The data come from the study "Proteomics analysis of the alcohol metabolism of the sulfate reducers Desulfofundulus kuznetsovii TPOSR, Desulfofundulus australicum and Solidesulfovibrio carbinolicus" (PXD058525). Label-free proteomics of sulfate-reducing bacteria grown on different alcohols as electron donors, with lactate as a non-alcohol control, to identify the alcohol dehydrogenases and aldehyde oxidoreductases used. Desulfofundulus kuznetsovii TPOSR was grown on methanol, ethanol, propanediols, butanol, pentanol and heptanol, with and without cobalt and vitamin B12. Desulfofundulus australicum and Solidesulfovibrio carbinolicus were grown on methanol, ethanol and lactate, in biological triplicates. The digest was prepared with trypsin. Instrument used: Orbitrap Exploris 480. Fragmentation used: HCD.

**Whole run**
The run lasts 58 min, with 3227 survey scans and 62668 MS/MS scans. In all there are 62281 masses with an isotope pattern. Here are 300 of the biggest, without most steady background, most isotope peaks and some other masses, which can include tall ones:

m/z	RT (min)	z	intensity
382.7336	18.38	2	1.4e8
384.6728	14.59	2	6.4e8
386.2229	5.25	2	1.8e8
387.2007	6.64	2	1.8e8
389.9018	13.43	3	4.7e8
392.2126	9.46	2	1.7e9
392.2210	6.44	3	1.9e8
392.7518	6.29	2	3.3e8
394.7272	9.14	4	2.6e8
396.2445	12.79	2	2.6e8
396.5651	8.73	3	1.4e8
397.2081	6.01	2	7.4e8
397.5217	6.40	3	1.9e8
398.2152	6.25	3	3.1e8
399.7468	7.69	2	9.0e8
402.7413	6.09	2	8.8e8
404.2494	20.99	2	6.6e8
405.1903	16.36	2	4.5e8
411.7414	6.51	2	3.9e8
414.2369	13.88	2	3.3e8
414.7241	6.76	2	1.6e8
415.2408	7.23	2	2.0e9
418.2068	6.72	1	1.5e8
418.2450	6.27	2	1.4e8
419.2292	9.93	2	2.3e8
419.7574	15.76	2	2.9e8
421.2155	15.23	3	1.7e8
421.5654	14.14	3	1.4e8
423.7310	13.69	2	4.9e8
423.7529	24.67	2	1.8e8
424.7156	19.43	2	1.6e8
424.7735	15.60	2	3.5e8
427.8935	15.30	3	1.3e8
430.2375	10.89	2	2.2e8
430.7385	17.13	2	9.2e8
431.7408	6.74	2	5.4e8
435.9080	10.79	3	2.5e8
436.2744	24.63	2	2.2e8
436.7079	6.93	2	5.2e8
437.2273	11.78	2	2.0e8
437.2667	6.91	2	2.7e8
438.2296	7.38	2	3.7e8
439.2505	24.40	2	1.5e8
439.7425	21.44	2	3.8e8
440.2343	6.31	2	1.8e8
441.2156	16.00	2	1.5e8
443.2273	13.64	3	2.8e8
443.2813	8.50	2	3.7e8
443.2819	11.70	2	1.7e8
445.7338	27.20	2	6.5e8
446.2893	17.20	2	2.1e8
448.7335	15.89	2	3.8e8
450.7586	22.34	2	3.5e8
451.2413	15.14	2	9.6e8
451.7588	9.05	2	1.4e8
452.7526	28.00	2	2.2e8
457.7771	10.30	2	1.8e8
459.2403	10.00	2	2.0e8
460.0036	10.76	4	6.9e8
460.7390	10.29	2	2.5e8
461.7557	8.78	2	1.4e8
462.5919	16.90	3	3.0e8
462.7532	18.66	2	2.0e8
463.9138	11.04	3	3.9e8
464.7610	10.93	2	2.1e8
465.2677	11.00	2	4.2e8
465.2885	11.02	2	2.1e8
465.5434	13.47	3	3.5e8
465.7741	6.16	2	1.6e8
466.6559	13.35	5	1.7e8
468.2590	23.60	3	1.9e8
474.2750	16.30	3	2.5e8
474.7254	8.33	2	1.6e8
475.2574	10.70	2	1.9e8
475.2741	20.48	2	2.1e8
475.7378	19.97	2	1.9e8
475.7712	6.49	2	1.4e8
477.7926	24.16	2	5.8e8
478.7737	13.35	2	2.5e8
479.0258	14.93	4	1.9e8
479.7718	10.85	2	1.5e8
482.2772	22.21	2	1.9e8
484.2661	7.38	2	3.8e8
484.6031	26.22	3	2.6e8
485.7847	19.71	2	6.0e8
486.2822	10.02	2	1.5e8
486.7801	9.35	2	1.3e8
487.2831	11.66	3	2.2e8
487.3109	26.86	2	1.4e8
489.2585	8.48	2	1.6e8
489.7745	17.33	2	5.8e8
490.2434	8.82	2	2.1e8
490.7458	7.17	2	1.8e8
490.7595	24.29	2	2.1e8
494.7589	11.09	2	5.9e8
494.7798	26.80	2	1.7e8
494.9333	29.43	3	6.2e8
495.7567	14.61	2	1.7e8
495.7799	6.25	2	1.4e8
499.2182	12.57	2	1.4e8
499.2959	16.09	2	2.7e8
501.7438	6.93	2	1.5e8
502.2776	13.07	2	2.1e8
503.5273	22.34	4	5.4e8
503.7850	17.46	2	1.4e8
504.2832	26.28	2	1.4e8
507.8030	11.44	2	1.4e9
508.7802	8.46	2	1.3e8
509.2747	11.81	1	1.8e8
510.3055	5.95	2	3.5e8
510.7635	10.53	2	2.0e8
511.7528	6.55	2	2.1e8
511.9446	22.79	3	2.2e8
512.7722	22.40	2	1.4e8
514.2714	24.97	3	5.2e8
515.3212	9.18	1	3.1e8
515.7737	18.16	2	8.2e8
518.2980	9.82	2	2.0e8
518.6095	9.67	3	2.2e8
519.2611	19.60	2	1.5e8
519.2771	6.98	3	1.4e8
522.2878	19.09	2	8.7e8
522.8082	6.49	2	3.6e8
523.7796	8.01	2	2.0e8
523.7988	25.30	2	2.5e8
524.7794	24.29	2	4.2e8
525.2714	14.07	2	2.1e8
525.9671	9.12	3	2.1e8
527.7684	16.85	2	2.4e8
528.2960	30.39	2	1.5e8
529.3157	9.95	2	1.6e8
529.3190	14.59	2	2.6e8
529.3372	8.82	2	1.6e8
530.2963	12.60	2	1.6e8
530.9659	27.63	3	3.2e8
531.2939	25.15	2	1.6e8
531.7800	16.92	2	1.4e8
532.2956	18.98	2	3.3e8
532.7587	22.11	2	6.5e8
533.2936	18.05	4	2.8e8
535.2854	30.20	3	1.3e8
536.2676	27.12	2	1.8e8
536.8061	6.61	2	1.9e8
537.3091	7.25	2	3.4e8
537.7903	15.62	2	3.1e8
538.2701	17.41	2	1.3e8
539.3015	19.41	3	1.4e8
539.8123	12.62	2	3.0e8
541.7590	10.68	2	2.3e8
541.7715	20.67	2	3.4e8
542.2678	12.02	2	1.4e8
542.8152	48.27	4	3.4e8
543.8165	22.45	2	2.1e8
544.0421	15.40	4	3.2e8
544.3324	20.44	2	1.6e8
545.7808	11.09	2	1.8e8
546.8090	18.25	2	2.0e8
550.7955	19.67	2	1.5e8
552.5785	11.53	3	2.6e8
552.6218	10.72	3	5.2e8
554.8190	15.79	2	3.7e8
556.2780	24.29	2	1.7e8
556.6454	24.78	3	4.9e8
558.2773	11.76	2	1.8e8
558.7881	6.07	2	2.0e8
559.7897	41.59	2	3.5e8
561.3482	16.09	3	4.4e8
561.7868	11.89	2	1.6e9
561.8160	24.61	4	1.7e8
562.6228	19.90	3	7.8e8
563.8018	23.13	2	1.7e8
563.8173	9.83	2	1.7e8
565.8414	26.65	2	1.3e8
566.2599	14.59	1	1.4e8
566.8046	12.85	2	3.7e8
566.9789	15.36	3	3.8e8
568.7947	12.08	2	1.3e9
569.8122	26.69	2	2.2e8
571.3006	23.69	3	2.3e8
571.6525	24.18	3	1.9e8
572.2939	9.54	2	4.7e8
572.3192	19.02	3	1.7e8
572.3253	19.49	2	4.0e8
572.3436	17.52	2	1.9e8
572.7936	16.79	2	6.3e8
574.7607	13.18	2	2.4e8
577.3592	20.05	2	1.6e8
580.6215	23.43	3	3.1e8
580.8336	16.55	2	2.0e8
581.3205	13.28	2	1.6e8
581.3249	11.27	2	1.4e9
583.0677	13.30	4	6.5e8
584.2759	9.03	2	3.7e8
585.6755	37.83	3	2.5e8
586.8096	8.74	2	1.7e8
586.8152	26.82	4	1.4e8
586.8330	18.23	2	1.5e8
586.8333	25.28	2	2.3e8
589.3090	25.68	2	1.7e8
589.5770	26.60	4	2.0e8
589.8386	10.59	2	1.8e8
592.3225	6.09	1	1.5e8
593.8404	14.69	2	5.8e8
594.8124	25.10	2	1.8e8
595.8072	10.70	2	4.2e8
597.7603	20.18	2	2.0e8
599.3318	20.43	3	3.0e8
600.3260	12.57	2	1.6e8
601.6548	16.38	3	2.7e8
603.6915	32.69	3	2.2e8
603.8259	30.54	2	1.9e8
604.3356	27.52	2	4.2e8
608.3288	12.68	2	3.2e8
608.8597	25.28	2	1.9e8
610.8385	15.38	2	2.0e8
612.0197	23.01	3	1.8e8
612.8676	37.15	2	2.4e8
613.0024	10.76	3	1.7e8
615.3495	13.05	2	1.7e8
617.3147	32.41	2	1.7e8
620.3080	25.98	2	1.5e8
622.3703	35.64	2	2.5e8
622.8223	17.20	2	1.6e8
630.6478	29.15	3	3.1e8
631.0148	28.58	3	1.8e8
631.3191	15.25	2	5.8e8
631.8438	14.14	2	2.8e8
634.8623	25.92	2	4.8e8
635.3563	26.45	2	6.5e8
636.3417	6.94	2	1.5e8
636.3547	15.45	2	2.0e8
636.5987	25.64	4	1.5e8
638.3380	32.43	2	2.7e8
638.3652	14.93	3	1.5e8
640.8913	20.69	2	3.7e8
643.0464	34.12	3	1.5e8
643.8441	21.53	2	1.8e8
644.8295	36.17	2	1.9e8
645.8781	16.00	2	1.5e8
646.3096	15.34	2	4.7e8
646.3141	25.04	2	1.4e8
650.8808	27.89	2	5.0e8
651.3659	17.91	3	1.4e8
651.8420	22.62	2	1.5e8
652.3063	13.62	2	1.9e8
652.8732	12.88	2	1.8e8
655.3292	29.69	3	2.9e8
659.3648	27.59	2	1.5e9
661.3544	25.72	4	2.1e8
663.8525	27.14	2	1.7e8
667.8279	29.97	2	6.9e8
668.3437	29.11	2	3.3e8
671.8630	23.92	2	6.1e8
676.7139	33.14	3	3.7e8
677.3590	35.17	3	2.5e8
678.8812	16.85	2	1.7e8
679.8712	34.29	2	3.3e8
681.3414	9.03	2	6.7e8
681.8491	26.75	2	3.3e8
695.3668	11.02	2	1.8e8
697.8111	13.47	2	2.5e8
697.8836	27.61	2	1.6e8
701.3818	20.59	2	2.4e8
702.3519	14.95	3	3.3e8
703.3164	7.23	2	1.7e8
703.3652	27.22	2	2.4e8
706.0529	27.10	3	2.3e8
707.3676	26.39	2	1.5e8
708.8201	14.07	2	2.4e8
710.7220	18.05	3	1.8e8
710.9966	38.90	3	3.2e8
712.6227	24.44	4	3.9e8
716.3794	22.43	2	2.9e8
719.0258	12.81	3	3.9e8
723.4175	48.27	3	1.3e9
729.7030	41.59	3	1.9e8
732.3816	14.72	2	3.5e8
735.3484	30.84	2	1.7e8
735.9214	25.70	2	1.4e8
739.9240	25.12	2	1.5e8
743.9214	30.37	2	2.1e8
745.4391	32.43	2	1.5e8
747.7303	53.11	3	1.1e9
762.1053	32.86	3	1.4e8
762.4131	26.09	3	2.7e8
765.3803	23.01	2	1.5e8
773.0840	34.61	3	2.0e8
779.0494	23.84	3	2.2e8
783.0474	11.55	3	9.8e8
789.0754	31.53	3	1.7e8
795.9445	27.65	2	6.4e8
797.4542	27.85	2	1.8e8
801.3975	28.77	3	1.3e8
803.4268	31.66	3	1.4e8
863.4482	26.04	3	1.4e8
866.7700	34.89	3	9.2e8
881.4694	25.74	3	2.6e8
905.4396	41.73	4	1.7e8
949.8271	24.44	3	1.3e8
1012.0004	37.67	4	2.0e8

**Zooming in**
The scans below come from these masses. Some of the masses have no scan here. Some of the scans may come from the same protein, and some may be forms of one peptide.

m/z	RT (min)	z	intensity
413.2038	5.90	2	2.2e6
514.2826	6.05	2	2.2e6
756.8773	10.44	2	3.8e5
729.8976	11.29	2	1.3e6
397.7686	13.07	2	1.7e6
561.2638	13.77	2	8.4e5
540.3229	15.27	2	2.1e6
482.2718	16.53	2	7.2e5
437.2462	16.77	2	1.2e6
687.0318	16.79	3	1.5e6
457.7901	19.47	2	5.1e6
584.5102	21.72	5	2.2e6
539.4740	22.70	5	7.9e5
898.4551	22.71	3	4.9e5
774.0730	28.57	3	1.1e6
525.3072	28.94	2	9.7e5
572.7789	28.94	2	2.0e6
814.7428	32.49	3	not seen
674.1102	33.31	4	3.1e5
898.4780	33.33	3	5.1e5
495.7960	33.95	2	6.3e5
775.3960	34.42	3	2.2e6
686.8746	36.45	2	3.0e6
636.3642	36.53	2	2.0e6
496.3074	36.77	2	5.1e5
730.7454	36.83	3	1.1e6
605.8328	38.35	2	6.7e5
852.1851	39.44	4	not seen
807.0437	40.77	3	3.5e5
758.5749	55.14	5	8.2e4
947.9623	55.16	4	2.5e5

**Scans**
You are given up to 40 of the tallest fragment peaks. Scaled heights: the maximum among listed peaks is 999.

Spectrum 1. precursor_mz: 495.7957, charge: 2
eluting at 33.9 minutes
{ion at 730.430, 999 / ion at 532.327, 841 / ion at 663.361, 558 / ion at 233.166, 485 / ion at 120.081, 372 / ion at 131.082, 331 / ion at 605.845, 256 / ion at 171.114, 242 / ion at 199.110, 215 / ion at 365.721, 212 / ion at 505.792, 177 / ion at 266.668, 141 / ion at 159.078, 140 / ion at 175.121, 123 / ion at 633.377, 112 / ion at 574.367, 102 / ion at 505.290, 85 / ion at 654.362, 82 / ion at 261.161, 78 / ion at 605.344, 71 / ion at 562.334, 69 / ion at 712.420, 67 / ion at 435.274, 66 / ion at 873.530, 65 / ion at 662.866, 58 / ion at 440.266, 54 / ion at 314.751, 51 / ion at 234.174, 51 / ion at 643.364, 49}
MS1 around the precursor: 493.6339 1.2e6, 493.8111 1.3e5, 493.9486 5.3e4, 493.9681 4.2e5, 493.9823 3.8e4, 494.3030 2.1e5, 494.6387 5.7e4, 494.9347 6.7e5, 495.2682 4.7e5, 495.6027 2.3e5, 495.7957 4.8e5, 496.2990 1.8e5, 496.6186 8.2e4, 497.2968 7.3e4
Fragment ions:
730.430  y6
532.327  y4
233.166  a2
120.081  imm(F)
171.114  int(PT-CO)
199.110  int(PT)
365.721  y6(2+)
266.668  y4(2+)
175.121  y1
633.377  y5
261.161  b2
712.420  y6-H2O
435.274  y3
Potential peptides:
* LFPTPFLR | 0.90

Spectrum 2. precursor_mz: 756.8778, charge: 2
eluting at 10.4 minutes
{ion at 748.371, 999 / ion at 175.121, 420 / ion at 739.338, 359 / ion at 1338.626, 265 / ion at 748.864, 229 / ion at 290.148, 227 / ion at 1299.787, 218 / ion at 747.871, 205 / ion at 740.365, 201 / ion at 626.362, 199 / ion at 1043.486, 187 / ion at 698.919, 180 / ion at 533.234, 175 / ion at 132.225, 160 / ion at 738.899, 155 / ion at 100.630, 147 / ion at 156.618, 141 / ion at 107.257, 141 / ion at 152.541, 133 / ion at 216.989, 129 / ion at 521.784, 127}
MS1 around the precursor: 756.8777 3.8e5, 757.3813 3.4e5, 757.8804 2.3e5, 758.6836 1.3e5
Fragment ions:
748.371  precursor-NH3(2+)
175.121  y1
1338.626  b14
290.148  y2
747.871  precursor-H2O(2+)
626.362  b6
1043.486  y11
533.234  y5
Potential peptides:
* RLAEGVPAGEGGEDR | 0.90

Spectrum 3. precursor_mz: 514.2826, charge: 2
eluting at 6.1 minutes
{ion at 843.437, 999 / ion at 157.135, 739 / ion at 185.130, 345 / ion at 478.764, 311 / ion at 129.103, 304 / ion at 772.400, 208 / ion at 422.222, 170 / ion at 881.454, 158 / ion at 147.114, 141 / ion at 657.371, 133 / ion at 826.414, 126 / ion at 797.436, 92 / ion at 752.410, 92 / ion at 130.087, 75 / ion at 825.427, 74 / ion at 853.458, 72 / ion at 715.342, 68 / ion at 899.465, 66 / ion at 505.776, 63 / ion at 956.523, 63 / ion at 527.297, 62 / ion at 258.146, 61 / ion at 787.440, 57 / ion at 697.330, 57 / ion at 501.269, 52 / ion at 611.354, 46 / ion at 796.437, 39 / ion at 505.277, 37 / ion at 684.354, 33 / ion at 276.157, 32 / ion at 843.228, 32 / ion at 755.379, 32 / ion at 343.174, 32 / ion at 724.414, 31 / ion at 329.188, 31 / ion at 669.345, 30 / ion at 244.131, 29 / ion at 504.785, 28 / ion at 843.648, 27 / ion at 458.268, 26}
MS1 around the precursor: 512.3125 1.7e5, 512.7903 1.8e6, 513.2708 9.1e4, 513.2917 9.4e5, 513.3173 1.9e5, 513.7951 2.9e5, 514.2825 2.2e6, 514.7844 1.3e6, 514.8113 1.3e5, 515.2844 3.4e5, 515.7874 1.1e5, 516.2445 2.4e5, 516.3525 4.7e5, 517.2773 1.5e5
Fragment ions:
843.437  y7
157.135  a2
185.130  b2
478.764  y8(2+)
129.103  y1-H2O
772.400  y6
422.222  y7(2+)
881.454  b8
147.114  y1
657.371  y5
826.414  y7-NH3
752.410  b7
130.087  y1-NH3
825.427  y7-H2O
853.458  a8
956.523  y8
527.297  b5
258.146  y2-H2O
501.269  y4
505.277  precursor-H2O(2+)
276.157  y2
755.379  y6-NH3
343.174  int(ADR)
724.414  a7
329.188  y5(2+)
Potential peptides:
* ALADRPQEK | 0.99

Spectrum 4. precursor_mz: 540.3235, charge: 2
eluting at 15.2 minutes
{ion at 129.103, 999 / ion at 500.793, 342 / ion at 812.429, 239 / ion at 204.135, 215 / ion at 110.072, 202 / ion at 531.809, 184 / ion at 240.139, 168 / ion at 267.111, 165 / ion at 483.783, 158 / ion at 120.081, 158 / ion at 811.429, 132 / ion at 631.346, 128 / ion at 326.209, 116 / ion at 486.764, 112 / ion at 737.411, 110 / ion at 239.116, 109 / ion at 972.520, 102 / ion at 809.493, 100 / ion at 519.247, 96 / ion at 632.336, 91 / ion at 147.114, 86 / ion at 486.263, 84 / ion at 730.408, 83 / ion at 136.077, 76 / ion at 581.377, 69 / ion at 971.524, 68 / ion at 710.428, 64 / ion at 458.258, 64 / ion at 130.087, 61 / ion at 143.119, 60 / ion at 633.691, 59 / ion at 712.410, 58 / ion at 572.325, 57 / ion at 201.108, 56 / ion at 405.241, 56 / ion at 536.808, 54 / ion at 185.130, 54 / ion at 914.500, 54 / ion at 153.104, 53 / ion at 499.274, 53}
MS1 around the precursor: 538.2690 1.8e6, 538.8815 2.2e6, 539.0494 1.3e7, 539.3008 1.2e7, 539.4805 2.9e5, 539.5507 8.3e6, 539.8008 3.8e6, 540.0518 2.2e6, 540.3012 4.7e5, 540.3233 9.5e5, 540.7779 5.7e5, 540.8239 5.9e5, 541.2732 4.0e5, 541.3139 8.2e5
Fragment ions:
531.809  precursor-NH3(2+)
326.209  y3
737.411  b6-NH3
809.493  y7
581.377  y5
710.428  y6
405.241  y7(2+)
Potential peptides:
* NRVEVRPPL | 0.90

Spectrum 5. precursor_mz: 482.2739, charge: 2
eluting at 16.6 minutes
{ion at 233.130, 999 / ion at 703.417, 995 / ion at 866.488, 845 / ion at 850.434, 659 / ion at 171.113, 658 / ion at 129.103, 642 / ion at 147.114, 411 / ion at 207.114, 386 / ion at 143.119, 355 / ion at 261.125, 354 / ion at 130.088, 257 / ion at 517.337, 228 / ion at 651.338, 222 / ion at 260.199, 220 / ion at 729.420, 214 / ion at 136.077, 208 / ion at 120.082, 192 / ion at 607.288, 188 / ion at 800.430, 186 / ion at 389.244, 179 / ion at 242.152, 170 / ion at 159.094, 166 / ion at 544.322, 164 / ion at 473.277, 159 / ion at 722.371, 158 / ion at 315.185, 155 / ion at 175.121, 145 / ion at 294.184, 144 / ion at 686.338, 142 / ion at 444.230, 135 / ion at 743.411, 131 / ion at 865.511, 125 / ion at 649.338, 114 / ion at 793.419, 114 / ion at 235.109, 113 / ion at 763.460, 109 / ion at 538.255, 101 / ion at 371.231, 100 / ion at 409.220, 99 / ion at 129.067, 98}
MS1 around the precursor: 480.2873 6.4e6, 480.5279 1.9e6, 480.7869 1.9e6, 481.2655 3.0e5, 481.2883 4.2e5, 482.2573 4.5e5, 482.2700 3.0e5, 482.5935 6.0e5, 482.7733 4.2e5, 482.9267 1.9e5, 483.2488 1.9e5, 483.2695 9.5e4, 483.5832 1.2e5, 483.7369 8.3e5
Fragment ions: no ion series assigned
Potential peptides: none found

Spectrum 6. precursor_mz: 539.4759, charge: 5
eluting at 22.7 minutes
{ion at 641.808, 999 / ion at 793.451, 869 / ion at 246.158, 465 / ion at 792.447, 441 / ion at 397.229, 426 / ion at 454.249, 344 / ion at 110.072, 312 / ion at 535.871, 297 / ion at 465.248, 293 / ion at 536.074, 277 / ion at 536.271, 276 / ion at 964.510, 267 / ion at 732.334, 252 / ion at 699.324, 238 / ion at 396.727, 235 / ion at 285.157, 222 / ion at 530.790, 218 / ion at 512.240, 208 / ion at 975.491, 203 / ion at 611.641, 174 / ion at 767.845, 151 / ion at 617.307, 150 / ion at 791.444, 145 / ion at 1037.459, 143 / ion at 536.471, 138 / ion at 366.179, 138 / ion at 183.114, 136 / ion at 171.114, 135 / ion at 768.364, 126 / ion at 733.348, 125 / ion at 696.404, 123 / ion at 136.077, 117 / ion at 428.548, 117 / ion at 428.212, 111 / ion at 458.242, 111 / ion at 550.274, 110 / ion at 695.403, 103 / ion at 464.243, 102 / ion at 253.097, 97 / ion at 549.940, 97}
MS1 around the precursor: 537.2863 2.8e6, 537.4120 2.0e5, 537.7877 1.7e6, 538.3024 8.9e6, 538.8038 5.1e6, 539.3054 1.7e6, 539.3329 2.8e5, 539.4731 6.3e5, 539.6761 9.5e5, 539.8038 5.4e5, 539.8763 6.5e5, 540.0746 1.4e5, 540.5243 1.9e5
Fragment ions:
641.808  y11(2+)
246.158  y2
454.249  b4-NH3
110.072  imm(H)
535.871  precursor-H2O(5+)
536.074  precursor-NH3(5+)
536.271  precursor-NH3(5+) M+1
732.334  b6-NH3
699.324  y12(2+)
512.240  y13(3+)
767.845  y13(2+)
617.307  b5-NH3
536.471  precursor-NH3(5+) M+2
366.179  b6-H2O(2+)
136.077  imm(Y)
428.548  y11(3+) M+1
428.212  y11(3+)
458.242  b8-H2O(2+)
550.274  y14(3+) M+1
464.243  y8(2+)
253.097  int(HD)
549.940  y14(3+)
Potential peptides:
* QVSRYDLAILHDPEEERPPSDAR | 0.90

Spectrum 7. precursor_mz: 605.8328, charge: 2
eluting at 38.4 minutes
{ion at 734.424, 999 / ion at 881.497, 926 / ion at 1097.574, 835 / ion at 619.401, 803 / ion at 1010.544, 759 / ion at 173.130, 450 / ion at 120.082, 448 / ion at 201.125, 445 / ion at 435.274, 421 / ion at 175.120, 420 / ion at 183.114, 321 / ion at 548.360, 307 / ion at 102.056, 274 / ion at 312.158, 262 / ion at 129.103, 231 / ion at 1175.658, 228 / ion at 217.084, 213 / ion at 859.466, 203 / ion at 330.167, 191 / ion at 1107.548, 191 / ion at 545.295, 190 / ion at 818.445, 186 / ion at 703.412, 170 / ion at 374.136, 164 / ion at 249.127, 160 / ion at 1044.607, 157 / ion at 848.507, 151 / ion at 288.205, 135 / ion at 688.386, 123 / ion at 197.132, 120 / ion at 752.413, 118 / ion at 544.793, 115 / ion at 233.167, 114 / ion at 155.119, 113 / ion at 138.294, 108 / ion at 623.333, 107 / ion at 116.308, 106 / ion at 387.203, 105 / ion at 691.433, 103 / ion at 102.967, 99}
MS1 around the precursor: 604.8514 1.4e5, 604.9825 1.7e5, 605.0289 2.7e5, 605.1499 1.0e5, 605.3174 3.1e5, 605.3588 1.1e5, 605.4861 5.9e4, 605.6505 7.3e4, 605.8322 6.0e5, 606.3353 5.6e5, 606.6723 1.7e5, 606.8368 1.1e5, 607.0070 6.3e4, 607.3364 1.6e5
Fragment ions:
734.424  y6
881.497  y7
1097.574  y9
619.401  y5
1010.544  y8
173.130  a2
120.082  imm(F)
201.125  b2
435.274  y3
175.120  y1
183.114  b2-H2O
548.360  y4
102.056  imm(E)
312.158  b3-H2O
217.084  int(SE)
330.167  b3
288.205  y2
Potential peptides:
* LSEFDALFIR | 0.99
Further peaks fit a co-eluting peptide: VGGDISIMLLDKASLER (3+, m/z 606.34): y6 703.412, y7 818.445, y9 1044.607, y10 1175.658

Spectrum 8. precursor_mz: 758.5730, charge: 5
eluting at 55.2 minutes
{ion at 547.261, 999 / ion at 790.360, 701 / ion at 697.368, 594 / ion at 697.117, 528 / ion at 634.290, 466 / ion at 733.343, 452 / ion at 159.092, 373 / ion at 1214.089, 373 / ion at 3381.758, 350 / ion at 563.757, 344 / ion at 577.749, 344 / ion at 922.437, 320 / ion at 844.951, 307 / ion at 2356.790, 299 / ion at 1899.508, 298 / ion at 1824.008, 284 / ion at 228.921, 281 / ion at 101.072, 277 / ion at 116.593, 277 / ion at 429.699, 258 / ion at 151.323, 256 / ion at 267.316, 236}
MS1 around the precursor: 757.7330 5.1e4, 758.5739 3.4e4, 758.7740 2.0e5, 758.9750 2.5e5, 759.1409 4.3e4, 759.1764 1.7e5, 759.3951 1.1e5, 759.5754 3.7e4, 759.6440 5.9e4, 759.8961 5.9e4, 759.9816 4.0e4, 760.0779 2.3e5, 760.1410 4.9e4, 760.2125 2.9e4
Fragment ions:
547.261  y6
790.360  y8
634.290  b10(2+)
733.343  y7
159.092  imm(W)
1214.089  b21(2+)
577.749  b9(2+)
Potential peptides:
* YHHDLDEPFIIDEPAVVHLADVVATAMGWGGSGNR | 0.60

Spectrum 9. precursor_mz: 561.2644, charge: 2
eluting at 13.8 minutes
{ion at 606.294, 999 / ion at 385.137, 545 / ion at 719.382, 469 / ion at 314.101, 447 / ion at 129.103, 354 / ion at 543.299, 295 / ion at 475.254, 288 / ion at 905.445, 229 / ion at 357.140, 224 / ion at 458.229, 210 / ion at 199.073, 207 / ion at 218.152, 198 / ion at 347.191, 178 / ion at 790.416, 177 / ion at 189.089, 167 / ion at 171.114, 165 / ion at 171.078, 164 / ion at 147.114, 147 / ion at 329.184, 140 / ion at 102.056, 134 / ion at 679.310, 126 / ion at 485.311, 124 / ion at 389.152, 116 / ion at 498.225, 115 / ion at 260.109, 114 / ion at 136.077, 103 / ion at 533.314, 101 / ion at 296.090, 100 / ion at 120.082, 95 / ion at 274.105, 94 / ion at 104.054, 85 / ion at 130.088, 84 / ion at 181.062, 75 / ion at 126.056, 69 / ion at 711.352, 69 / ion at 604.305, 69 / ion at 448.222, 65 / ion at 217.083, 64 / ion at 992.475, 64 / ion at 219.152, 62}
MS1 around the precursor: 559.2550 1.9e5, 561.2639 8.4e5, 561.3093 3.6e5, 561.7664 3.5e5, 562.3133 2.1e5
Fragment ions:
606.294  y5
385.137  b4-H2O
719.382  y6
314.101  b3-H2O
129.103  y1-H2O
475.254  y4
905.445  y8
458.229  y4-NH3
199.073  b2-H2O
218.152  y2
347.191  y3
790.416  y7
189.089  a2
147.114  y1
329.184  y3-H2O
102.056  a1
389.152  int(MQE)
498.225  b5-H2O
260.109  int(MQ)
274.105  int(SDA)
104.054  imm(M)
130.088  y1-NH3
217.083  b2
992.475  y9
Potential peptides:
* ESDALMQEAK | 0.99

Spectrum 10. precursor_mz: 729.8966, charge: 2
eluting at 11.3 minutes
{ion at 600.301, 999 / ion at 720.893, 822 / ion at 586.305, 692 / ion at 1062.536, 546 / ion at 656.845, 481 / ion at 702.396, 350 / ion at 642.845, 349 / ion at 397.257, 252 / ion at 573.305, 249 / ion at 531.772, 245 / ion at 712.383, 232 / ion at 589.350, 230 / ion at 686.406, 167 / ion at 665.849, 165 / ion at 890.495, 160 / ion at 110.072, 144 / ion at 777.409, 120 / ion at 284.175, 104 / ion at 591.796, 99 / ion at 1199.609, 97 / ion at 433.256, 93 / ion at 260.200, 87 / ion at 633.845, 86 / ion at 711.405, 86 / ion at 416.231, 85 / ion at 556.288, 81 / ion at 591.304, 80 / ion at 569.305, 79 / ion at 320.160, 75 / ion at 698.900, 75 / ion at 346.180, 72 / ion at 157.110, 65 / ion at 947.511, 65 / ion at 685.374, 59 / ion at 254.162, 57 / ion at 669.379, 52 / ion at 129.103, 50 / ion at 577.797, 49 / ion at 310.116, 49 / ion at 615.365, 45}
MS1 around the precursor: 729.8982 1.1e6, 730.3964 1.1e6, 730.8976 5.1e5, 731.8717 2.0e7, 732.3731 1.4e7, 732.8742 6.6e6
Fragment ions:
600.301  b11(2+)
720.893  precursor-H2O(2+)
1062.536  b10
656.845  b12(2+)
642.845  y12-H2O(2+)
397.257  y3
531.772  b10(2+)
890.495  b8
110.072  imm(H)
777.409  b7
591.796  b11-NH3(2+)
1199.609  b11
260.200  y2
591.304  b11-H2O(2+)
569.305  y5
947.511  b9
254.162  b2
129.103  y1-H2O
310.116  int(GDH)
Potential peptides:
* RPGESLHLGDHIK | 0.99

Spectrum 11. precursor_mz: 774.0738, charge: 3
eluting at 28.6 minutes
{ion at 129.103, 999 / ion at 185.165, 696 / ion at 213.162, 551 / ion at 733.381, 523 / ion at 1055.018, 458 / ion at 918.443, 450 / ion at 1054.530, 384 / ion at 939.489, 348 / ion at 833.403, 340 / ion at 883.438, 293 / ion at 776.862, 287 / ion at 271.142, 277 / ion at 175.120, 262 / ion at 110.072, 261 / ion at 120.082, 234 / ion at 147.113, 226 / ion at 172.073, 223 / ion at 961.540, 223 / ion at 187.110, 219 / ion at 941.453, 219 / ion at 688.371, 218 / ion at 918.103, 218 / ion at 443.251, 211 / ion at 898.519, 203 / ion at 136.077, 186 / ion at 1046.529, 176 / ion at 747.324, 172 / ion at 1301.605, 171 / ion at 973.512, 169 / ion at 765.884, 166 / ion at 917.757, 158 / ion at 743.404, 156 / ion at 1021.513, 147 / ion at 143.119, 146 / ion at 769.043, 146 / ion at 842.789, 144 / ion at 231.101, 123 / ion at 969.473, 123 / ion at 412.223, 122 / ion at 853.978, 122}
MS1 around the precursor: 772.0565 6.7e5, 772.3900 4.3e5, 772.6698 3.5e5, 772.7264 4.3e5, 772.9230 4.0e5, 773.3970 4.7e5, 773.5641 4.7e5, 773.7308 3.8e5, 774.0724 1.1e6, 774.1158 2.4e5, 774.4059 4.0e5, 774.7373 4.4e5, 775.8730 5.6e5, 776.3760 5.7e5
Fragment ions:
185.165  a2
213.162  b2
733.381  y5
1054.530  y17(2+)
939.489  y15(2+)
833.403  y13(2+)
776.862  y12(2+)
175.120  y1
110.072  imm(H)
120.082  imm(F)
443.251  b4
1301.605  y10
Potential peptides:
* VITELVLNHTSDQHPWFQR | 0.90

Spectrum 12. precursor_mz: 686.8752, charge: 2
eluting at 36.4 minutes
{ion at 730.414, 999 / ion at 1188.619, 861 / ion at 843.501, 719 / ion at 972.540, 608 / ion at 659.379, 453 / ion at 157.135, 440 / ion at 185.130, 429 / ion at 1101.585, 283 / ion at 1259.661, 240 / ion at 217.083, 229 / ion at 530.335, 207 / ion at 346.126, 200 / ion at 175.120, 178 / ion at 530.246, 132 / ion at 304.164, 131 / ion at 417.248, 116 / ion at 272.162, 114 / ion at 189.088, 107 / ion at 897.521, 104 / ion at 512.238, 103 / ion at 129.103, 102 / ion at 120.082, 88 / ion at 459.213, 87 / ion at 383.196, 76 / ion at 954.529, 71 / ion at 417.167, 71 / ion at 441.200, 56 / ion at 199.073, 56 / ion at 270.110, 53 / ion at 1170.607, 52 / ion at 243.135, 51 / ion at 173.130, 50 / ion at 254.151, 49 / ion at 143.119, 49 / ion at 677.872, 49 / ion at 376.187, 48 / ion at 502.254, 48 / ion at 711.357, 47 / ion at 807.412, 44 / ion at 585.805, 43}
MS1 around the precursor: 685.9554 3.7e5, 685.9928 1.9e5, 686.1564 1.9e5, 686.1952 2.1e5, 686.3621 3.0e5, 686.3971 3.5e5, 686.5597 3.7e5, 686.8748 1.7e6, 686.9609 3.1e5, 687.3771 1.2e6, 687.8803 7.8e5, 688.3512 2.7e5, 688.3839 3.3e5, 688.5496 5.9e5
Fragment ions:
730.414  y6
1188.619  y10
843.501  y7
972.540  y8
659.379  y5
157.135  a2
185.130  b2
1101.585  y9
1259.661  y11
217.083  int(SE)
530.335  y4
346.126  int(SEE)
175.120  y1
530.246  b5
304.164  y2
417.248  y3
272.162  b3
189.088  int(SE-CO)
512.238  b5-H2O
459.213  int(SEEL)
383.196  b4-H2O
954.529  y8-H2O
417.167  int(ASEE)
199.073  int(SE-H2O)
1170.607  y10-H2O
243.135  int(EL)
254.151  b3-H2O
677.872  precursor-H2O(2+)
502.254  a5
585.805  y10-H2O(2+)
Potential peptides:
* LASEELAELLER | 0.99

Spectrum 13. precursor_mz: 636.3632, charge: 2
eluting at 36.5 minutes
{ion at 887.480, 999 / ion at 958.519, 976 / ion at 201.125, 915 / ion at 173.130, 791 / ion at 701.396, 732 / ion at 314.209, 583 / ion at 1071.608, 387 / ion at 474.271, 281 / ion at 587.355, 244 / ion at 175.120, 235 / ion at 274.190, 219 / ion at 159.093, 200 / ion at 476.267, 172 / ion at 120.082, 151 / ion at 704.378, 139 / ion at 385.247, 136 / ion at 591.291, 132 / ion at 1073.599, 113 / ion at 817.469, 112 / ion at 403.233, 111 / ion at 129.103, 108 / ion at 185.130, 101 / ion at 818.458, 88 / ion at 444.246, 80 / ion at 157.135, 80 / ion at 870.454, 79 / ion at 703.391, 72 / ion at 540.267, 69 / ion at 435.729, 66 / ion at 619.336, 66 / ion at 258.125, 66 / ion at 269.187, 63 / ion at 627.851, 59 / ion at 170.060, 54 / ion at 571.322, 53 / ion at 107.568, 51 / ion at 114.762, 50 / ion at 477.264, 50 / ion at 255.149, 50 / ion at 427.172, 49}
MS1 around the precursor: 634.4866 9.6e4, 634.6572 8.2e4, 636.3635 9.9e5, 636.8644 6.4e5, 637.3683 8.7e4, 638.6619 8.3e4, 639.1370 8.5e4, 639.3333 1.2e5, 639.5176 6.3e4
Fragment ions:
887.480  y7
958.519  y8
201.125  b2
173.130  a2
701.396  y6
314.209  b3
1071.608  y9
474.271  y4
587.355  y5
175.120  y1
274.190  y2
159.093  imm(W)
385.247  b4
403.233  y3
185.130  int(LA)
444.246  y7(2+)
157.135  int(LA-CO)
870.454  y7-NH3
435.729  y7-NH3(2+)
258.125  int(AW)
627.851  precursor-NH3(2+)
Potential peptides:
* SLLAWNLAEVR | 0.99

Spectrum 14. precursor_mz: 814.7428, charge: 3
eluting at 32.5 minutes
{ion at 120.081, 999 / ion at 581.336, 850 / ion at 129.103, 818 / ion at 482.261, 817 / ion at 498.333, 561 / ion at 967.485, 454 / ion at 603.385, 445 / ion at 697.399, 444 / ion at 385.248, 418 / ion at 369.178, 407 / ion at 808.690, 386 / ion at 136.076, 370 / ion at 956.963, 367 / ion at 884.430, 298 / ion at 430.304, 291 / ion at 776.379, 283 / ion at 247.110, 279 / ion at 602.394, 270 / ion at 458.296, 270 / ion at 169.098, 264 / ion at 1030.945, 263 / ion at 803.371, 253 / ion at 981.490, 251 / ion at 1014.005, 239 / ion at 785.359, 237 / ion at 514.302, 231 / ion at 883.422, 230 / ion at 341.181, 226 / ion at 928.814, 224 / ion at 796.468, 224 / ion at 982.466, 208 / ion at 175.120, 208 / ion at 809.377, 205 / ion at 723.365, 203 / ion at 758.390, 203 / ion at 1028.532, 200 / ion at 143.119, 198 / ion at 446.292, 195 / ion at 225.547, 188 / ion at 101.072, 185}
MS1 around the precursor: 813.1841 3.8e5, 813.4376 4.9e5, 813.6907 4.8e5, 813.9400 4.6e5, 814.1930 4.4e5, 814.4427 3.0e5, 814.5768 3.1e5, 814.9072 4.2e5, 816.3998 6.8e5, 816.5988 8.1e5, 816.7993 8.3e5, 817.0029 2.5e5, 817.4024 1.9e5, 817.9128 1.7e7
Fragment ions: no ion series assigned
Potential peptides: unidentified

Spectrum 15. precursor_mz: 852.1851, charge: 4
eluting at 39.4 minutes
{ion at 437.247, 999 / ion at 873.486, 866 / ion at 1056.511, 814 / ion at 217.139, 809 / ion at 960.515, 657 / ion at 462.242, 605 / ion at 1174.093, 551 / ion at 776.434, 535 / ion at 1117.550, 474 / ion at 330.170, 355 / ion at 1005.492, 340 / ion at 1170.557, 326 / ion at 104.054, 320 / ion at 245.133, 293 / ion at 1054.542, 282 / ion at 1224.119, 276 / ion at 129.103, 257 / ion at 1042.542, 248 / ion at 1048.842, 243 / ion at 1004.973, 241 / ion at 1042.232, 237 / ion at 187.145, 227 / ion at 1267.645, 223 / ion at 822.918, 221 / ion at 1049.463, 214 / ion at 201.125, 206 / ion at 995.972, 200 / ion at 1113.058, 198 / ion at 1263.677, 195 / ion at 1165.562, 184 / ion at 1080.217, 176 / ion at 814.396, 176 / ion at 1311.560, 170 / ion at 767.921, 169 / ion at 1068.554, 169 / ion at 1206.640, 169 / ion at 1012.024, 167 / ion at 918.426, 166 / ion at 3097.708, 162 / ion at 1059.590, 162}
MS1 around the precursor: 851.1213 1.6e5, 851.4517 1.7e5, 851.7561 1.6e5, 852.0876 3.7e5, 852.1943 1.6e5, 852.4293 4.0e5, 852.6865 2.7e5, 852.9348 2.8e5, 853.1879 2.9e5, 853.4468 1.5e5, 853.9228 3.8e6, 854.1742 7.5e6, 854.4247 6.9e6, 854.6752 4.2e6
Fragment ions:
437.247  y7(2+)
873.486  y7
217.139  a2
960.515  y8
776.434  y6
330.170  int(IES)
104.054  imm(M)
245.133  b2
1054.542  y28(3+)
1004.973  b18(2+)
995.972  b18-H2O(2+)
1165.562  b21-NH3(2+)
1206.640  y21(2+)
1059.590  y9
Potential peptides:
* MIESEPGHLAMDALLRDEPQLVSPPEVYLR | 0.90

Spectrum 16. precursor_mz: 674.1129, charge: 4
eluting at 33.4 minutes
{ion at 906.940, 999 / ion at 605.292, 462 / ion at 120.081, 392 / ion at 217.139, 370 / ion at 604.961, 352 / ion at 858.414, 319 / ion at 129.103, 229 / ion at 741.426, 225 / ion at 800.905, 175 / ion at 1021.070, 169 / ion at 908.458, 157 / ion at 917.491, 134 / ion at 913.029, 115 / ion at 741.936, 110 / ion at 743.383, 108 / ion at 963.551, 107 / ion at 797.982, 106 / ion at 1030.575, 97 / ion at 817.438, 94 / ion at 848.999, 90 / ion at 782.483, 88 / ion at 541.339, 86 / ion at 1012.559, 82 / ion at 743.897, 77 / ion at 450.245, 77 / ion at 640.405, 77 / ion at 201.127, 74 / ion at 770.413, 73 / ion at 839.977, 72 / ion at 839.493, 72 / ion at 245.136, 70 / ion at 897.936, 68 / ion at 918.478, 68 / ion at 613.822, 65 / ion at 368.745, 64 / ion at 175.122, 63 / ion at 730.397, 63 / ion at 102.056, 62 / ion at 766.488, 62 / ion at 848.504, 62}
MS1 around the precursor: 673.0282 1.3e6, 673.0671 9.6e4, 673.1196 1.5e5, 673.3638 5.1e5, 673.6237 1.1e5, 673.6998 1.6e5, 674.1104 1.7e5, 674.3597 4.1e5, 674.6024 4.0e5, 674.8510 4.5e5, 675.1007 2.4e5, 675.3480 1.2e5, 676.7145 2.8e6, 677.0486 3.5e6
Fragment ions:
906.940  y14(2+)
605.292  y14(3+) M+1
604.961  y14(3+)
858.414  y13(2+)
800.905  y12(2+)
743.383  y11(2+)
782.483  b7
897.936  y14-H2O(2+)
613.822  y20(4+)
175.122  y1
102.056  imm(E)
Potential peptides:
* QIKIGLEVPDDMQVYREEVYLR | 0.90

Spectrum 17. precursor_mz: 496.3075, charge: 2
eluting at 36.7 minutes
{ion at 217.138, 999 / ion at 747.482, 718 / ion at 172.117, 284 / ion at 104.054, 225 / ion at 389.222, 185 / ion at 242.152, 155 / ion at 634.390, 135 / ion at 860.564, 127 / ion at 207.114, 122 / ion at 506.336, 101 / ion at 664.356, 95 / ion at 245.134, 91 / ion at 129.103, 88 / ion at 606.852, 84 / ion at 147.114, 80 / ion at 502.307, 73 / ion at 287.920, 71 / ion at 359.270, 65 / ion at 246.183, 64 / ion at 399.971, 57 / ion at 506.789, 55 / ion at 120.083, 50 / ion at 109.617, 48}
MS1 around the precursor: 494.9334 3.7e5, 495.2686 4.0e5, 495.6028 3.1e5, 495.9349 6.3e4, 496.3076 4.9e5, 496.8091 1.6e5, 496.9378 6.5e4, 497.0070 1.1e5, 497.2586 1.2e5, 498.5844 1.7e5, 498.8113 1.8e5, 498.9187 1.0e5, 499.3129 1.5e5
Fragment ions:
217.138  a2
747.482  y6
104.054  imm(M)
389.222  int(LQF)
242.152  int(LQ)
634.390  y5
860.564  y7
506.336  y4
245.134  b2
129.103  y1-H2O
147.114  y1
502.307  int(ILQF)
359.270  y3
246.183  y2
120.083  imm(F)
Potential peptides:
* MILQFLVK | 0.99

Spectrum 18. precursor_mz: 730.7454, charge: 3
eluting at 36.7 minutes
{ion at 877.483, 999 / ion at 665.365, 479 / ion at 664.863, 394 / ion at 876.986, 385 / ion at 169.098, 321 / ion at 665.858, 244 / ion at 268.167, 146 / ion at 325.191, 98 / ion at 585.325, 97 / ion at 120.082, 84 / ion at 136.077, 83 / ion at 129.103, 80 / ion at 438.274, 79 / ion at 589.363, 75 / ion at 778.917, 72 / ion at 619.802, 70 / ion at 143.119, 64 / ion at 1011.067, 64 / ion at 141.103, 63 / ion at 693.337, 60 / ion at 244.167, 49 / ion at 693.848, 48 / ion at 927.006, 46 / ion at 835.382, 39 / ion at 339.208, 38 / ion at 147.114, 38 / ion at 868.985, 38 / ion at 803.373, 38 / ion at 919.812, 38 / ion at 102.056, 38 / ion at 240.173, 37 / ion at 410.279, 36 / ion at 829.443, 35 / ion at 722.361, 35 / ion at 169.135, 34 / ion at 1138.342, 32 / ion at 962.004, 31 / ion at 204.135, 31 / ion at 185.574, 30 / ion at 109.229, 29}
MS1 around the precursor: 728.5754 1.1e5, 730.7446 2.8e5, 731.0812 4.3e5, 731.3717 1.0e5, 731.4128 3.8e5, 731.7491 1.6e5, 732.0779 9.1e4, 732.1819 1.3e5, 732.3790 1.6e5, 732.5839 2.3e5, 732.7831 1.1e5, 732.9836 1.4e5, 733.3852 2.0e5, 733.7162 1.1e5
Fragment ions:
665.365  y12(2+) M+1
664.863  y12(2+)
876.986  y16(2+)
268.167  b3
438.274  b5
778.917  y14(2+)
143.119  a2
339.208  b4
102.056  imm(E)
240.173  a3
410.279  a5
Potential peptides:
* GIPAVPVIDPNGVLMGEISRR | 0.90

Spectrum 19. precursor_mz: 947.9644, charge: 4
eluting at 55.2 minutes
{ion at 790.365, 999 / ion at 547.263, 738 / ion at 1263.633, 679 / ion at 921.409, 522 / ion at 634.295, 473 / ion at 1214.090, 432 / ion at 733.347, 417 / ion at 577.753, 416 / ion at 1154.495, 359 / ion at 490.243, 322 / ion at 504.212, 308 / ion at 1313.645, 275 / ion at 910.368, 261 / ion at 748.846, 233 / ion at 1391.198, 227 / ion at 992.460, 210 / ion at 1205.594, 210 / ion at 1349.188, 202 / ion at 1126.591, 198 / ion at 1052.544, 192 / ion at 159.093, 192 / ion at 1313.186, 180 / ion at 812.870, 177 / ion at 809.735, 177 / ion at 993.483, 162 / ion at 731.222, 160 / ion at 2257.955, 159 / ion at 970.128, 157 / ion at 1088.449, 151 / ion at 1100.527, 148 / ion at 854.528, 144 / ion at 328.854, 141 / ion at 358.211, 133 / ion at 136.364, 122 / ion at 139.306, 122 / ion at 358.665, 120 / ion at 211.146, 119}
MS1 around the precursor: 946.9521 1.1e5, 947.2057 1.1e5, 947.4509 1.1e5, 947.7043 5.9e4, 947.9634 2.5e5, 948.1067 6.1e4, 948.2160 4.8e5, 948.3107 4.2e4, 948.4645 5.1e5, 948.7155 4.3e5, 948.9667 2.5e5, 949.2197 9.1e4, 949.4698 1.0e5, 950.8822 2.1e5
Fragment ions:
790.365  y8
547.263  y6
1263.633  b22(2+)
921.409  y9
634.295  b10(2+)
1214.090  b21(2+)
733.347  y7
577.753  b9(2+)
1154.495  b9
490.243  y5
504.212  b8(2+)
910.368  b7
992.460  y10
1205.594  b34(3+)
159.093  imm(W)
1313.186  b23(2+)
812.870  b13(2+)
809.735  b21(3+)
1100.527  b30(3+)
358.665  y7-NH3(2+)
Potential peptides:
* YHHDLDEPFIIDEPAVVHLADVVATAMGWGGSGNR | 0.90

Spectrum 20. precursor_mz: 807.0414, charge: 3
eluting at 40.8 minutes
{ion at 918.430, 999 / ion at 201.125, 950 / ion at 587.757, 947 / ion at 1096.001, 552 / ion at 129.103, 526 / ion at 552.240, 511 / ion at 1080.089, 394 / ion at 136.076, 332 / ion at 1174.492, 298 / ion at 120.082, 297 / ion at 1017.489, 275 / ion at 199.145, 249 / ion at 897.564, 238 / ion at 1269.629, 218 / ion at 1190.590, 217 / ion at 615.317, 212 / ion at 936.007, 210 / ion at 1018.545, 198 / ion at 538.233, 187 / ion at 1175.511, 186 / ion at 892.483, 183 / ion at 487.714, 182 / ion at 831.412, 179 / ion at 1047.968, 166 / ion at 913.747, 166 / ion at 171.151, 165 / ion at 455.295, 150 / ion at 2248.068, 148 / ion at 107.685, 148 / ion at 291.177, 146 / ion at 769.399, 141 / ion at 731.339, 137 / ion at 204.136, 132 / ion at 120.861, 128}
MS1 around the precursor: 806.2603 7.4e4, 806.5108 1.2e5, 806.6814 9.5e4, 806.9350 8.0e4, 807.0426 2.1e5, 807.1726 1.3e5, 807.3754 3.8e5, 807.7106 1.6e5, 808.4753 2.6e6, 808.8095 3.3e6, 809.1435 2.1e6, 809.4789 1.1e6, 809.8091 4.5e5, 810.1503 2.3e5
Fragment ions:
918.430  y8
201.125  a2
1096.001  y19(2+)
129.103  y1-H2O
136.076  imm(Y)
120.082  imm(F)
1017.489  y9
615.317  y5
204.136  y2
Potential peptides:
* DIPEEERDFAEAVSTDYFTGK | 0.90

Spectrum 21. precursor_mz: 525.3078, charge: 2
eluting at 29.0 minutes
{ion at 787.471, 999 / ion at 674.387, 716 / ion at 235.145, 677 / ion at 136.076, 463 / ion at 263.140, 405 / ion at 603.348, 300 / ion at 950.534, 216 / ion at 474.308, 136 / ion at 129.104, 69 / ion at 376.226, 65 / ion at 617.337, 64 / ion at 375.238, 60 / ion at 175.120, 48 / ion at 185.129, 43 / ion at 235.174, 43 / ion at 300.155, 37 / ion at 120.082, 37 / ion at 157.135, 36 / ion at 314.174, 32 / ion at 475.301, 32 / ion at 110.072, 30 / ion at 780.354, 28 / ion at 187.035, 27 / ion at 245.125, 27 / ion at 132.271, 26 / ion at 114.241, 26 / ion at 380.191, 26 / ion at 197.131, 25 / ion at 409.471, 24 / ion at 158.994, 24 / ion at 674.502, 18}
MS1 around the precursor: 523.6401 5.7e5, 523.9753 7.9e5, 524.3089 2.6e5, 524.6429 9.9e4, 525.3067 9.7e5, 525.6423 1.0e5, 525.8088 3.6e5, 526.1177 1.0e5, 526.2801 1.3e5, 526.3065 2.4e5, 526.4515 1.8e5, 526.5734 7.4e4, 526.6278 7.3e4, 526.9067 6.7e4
Fragment ions:
787.471  y7
674.387  y6
235.145  a2
136.076  imm(Y)
263.140  b2
603.348  y5
950.534  y8
474.308  y4
376.226  b3
375.238  y3
175.120  y1
185.129  int(LA)
300.155  int(AEV)
157.135  int(LA-CO)
314.174  int(LAE)
Potential peptides:
* VYLAEVLSR | 0.99

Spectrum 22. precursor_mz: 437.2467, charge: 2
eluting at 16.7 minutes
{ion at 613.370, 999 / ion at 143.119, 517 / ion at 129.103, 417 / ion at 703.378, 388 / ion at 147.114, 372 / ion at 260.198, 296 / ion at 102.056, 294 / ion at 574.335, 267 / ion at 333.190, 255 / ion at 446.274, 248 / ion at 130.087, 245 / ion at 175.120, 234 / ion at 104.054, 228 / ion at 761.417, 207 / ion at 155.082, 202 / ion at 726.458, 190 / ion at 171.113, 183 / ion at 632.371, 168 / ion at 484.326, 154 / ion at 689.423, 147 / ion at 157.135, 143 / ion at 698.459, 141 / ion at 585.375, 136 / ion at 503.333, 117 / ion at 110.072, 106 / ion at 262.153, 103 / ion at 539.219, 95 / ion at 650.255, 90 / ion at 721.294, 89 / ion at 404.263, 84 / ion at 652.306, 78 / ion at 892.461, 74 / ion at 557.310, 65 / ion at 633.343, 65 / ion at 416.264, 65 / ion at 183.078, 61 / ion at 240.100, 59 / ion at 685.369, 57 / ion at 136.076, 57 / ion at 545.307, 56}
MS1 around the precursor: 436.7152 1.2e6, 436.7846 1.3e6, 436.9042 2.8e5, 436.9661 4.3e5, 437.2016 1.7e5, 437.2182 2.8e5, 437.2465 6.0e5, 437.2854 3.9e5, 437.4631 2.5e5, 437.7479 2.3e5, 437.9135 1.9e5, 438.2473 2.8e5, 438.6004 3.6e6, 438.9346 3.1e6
Fragment ions:
143.119  a2
703.378  y6
102.056  imm(E)
574.335  y5
333.190  y3
446.274  y4
175.120  y1
171.113  b2
262.153  y2
557.310  y5-NH3
685.369  y6-H2O
Potential peptides:
* GLEQLASR | 0.99
Further peaks fit a co-eluting peptide: EAGAHSDALMEEVTRK (4+, m/z 436.72): y1 147.114, y3 404.263, y4 503.333, y6 761.417, y7 892.461

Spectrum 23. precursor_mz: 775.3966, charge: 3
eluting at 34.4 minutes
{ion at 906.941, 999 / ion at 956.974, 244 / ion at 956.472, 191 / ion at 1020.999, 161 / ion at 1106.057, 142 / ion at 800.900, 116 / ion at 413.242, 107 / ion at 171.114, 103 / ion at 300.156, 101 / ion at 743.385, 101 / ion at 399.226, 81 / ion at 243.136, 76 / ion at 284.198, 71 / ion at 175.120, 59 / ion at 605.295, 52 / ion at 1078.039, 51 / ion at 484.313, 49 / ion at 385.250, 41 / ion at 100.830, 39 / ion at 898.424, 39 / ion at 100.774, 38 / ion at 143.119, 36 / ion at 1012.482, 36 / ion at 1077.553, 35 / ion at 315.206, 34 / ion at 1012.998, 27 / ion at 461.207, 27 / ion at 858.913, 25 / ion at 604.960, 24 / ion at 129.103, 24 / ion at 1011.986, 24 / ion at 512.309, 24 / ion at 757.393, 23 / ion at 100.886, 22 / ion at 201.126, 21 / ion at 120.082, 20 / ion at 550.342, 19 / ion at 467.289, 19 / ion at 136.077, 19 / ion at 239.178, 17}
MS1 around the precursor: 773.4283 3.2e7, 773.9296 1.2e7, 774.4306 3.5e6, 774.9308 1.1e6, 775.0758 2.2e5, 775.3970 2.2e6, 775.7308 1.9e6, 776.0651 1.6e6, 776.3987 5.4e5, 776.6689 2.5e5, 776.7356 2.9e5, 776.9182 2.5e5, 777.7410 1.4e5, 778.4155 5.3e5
Against scan 16, the neutral mass is about 369.25 Da lighter. The peaks in common include scan 16's y1, y11(2+), y12(2+) and y14(2+).
Fragment ions:
906.941  y14(2+)
956.974  y15(2+) M+1
956.472  y15(2+)
1020.999  y16(2+)
1106.057  y18(2+)
800.900  y12(2+)
413.242  b4
171.114  b2
300.156  int(GLE)
743.385  y11(2+)
399.226  int(GLEV)
243.136  int(LE)
284.198  b3
175.120  y1
484.313  a5
385.250  a4
898.424  y14-NH3(2+)
143.119  a2
1012.482  y16-NH3(2+)
1011.986  y16-H2O(2+)
512.309  b5
550.342  y4
136.077  imm(Y)
Potential peptides:
* IGLEVPDDMQVYREEVYLR | 0.99

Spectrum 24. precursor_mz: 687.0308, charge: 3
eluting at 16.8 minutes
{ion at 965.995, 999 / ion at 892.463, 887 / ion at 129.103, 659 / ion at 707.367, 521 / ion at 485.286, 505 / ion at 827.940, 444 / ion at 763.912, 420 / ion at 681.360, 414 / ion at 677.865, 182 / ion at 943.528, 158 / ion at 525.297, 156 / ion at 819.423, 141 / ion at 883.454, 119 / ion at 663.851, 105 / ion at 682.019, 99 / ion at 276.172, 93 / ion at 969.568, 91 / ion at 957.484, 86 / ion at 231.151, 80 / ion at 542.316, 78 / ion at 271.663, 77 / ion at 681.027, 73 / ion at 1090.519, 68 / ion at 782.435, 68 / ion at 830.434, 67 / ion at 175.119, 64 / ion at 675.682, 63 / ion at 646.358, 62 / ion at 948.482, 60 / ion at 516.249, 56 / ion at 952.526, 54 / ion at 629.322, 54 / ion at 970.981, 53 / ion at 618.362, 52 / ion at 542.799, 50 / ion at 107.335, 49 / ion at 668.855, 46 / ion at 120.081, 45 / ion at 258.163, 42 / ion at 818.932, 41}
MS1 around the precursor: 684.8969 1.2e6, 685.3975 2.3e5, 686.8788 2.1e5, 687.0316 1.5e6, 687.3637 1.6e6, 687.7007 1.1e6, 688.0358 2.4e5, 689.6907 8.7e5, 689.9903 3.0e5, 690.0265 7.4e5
Fragment ions:
965.995  y17(2+)
892.463  y16(2+)
707.367  y13(2+)
485.286  y9(2+)
827.940  y15(2+)
763.912  y14(2+)
681.360  precursor-NH3(3+)
525.297  y4-NH3
819.423  y15-NH3(2+)
883.454  y16-H2O(2+)
663.851  y12(2+)
276.172  b2
969.568  y9
957.484  b8-H2O
542.316  y4
271.663  y4(2+)
681.027  precursor-H2O(3+)
1090.519  b9
782.435  y7-NH3
175.119  y1
646.358  b5
516.249  b4-NH3
952.526  y9-NH3
618.362  a5
542.799  y10(2+)
120.081  imm(F)
258.163  b2-H2O
818.932  y15-H2O(2+)
Potential peptides:
* KFEQLSNQDGLTGVPNRR | 0.99

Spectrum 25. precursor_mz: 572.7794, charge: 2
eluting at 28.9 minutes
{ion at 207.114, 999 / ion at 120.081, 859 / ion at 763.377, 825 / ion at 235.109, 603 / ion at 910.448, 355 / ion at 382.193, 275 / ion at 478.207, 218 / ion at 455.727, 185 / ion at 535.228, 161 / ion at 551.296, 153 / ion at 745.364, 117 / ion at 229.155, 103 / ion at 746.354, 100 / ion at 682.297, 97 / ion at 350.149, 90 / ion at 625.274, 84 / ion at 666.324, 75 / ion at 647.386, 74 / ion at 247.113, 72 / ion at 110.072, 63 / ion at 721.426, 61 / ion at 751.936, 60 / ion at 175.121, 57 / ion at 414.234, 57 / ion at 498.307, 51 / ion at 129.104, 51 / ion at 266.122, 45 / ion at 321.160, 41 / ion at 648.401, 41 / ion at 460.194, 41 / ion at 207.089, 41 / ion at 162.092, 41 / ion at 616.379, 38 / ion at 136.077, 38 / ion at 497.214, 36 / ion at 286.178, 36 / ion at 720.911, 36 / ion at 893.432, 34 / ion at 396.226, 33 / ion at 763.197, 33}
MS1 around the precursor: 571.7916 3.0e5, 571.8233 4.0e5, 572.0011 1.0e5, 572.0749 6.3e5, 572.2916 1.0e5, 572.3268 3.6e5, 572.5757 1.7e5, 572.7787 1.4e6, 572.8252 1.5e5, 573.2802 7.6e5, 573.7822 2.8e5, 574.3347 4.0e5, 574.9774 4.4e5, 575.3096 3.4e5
Fragment ions:
207.114  a2
120.081  imm(F)
763.377  y7
235.109  b2
910.448  y8
382.193  y7(2+)
478.207  int(PDHQ)
455.727  y8(2+)
535.228  int(PDHQG)
551.296  y5
745.364  y7-H2O
229.155  y2
746.354  y7-NH3
350.149  int(PDH)
666.324  y6
110.072  imm(H)
414.234  y4
497.214  int(FPDH)
286.178  y3
396.226  y4-H2O
Potential peptides:
* SFFPDHQGPL | 0.99

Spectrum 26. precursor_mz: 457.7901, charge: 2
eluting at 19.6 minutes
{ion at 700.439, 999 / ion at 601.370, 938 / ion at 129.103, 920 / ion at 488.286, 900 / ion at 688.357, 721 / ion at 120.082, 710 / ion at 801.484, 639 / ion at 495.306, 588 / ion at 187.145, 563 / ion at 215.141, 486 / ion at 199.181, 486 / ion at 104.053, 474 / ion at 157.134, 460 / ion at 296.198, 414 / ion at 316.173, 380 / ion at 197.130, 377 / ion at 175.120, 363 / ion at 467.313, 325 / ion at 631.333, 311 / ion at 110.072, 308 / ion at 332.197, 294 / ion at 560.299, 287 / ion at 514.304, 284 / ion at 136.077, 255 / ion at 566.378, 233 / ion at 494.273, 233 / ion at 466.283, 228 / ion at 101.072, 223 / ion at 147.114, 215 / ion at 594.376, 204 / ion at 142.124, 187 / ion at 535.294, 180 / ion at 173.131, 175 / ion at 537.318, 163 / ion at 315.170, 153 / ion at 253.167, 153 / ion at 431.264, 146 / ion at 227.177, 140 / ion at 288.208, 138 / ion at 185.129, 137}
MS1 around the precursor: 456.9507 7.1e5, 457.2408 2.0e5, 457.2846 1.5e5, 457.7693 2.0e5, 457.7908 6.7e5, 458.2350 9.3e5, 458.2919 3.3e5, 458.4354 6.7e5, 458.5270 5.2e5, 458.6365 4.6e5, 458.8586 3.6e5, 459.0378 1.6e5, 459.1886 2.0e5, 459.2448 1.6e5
Fragment ions:
700.439  y7
601.370  y6
129.103  y1-H2O
488.286  y5
801.484  y8
187.145  a2
215.141  b2
296.198  b3-H2O
197.130  b2-H2O
332.197  y3
101.072  imm(Q)
147.114  y1
315.170  y3-NH3
431.264  y4
Potential peptides:
* ITVLGVQGK | 0.99

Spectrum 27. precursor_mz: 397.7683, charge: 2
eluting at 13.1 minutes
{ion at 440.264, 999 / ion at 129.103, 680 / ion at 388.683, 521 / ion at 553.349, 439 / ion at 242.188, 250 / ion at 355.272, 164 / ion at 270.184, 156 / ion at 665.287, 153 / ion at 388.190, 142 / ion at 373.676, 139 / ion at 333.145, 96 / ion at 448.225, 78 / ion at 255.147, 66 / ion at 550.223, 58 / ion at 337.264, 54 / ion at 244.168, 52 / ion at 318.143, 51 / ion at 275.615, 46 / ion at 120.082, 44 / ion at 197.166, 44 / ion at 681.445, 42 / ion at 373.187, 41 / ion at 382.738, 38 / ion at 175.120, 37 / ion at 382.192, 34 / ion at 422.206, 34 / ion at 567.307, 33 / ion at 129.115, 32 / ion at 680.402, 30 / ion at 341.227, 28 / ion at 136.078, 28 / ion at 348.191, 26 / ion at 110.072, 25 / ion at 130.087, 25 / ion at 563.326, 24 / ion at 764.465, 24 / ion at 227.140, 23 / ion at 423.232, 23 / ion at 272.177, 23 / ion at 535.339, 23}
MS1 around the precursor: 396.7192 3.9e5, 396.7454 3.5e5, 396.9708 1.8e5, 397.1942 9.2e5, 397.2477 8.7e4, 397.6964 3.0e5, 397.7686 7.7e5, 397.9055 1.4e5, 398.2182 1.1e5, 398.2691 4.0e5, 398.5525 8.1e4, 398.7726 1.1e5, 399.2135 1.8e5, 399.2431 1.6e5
Fragment ions:
440.264  y4
553.349  y5
242.188  b2
355.272  b3
255.147  y2-NH3
337.264  b3-H2O
681.445  y6
175.120  y1
129.115  imm(R)
341.227  y6(2+)
Potential peptides:
* LKIPAPR | 0.90

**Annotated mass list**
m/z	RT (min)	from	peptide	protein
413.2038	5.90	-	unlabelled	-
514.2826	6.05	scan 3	ALADRPQEK	RimK family alpha-L-glutamate ligase (A0A4P6HR09)
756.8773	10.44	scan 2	RLAEGVPAGEGGEDR	Phosphohydrolase (A0A4P6HJ66)
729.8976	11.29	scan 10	RPGESLHLGDHIK	csrA
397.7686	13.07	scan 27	LKIPAPR	RimK family alpha-L-glutamate ligase (A0A4P6HR09)
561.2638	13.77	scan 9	ESDALMQEAK	RimK family alpha-L-glutamate ligase (A0A4P6HR09)
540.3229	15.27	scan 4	NRVEVRPPL	diguanylate cyclase (A0A4P6HGX3)
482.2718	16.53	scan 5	unlabelled	-
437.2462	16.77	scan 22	GLEQLASR	RimK family alpha-L-glutamate ligase (A0A4P6HR09)
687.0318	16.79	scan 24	KFEQLSNQDGLTGVPNRR	diguanylate cyclase (A0A4P6HGX3)
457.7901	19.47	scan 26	ITVLGVQGK	csrA
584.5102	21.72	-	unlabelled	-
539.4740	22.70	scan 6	QVSRYDLAILHDPEEERPPSDAR	RimK family alpha-L-glutamate ligase (A0A4P6HR09)
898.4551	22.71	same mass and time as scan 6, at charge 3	QVSRYDLAILHDPEEERPPSDAR	RimK family alpha-L-glutamate ligase (A0A4P6HR09)
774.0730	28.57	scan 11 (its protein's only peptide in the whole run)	VITELVLNHTSDQHPWFQR	treS (rests on one peptide)
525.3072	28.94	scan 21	VYLAEVLSR	RimK family alpha-L-glutamate ligase (A0A4P6HR09)
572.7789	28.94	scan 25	SFFPDHQGPL	Phosphohydrolase (A0A4P6HJ66)
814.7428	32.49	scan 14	unlabelled	-
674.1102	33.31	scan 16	QIKIGLEVPDDMQVYREEVYLR	csrA
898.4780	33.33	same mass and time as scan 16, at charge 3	QIKIGLEVPDDMQVYREEVYLR	csrA
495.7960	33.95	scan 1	LFPTPFLR	RimK family alpha-L-glutamate ligase (A0A4P6HR09)
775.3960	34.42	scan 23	IGLEVPDDMQVYREEVYLR	csrA
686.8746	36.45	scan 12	LASEELAELLER	RimK family alpha-L-glutamate ligase (A0A4P6HR09)
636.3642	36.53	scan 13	SLLAWNLAEVR	Phosphohydrolase (A0A4P6HJ66)
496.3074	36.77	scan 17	MILQFLVK	CBS domain-containing protein (A0A4P6HIX7)
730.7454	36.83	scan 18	GIPAVPVIDPNGVLMGEISRR	CBS domain-containing protein (A0A4P6HIX7)
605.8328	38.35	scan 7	LSEFDALFIR	RimK family alpha-L-glutamate ligase (A0A4P6HR09)
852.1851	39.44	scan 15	MIESEPGHLAMDALLRDEPQLVSPPEVYLR	Phosphohydrolase (A0A4P6HJ66)
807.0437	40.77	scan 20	DIPEEERDFAEAVSTDYFTGK	RimK family alpha-L-glutamate ligase (A0A4P6HR09)
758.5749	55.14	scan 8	YHHDLDEPFIIDEPAVVHLADVVATAMGWGGSGNR (uncertain)	Phosphohydrolase (A0A4P6HJ66), if the peptide is right
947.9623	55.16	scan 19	YHHDLDEPFIIDEPAVVHLADVVATAMGWGGSGNR	Phosphohydrolase (A0A4P6HJ66)

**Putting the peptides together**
- Scans 1, 3, 6, 7, 9, 12, 20, 21, 22 and 27: 10 peptides of RimK family alpha-L-glutamate ligase (C3Y92_10880, A0A4P6HR09, Solidesulfovibrio carbinolicus). These scans cover residues 87-107, 121-128, 132-139, 160-180, 188-210, 237-246, 283-298 and 336-345 of its 489 residues.
- Scans 2, 13, 15, 19 and 25: 5 peptides of Phosphohydrolase (C3Y92_04965, A0A4P6HJ66, Solidesulfovibrio carbinolicus). These scans cover residues 41-51, 114-128, 132-161, 352-386 and 423-432 of its 432 residues. Scan 8 may belong here too.
- Scans 4 and 24: 2 peptides of diguanylate cyclase (C3Y92_02760, A0A4P6HGX3, Solidesulfovibrio carbinolicus). These scans cover residues 148-165 and 313-321 of its 321 residues.
- Scans 10, 16, 23 and 26: 4 peptides of Translational regulator CsrA (csrA, A0A4P6HLS1, Solidesulfovibrio carbinolicus). These scans cover residues 7-50 of its 79 residues.
- Scans 17 and 18: 2 peptides of CBS domain-containing protein (C3Y92_04365, A0A4P6HIX7, Solidesulfovibrio carbinolicus). These scans cover residues 123-151 of its 153 residues.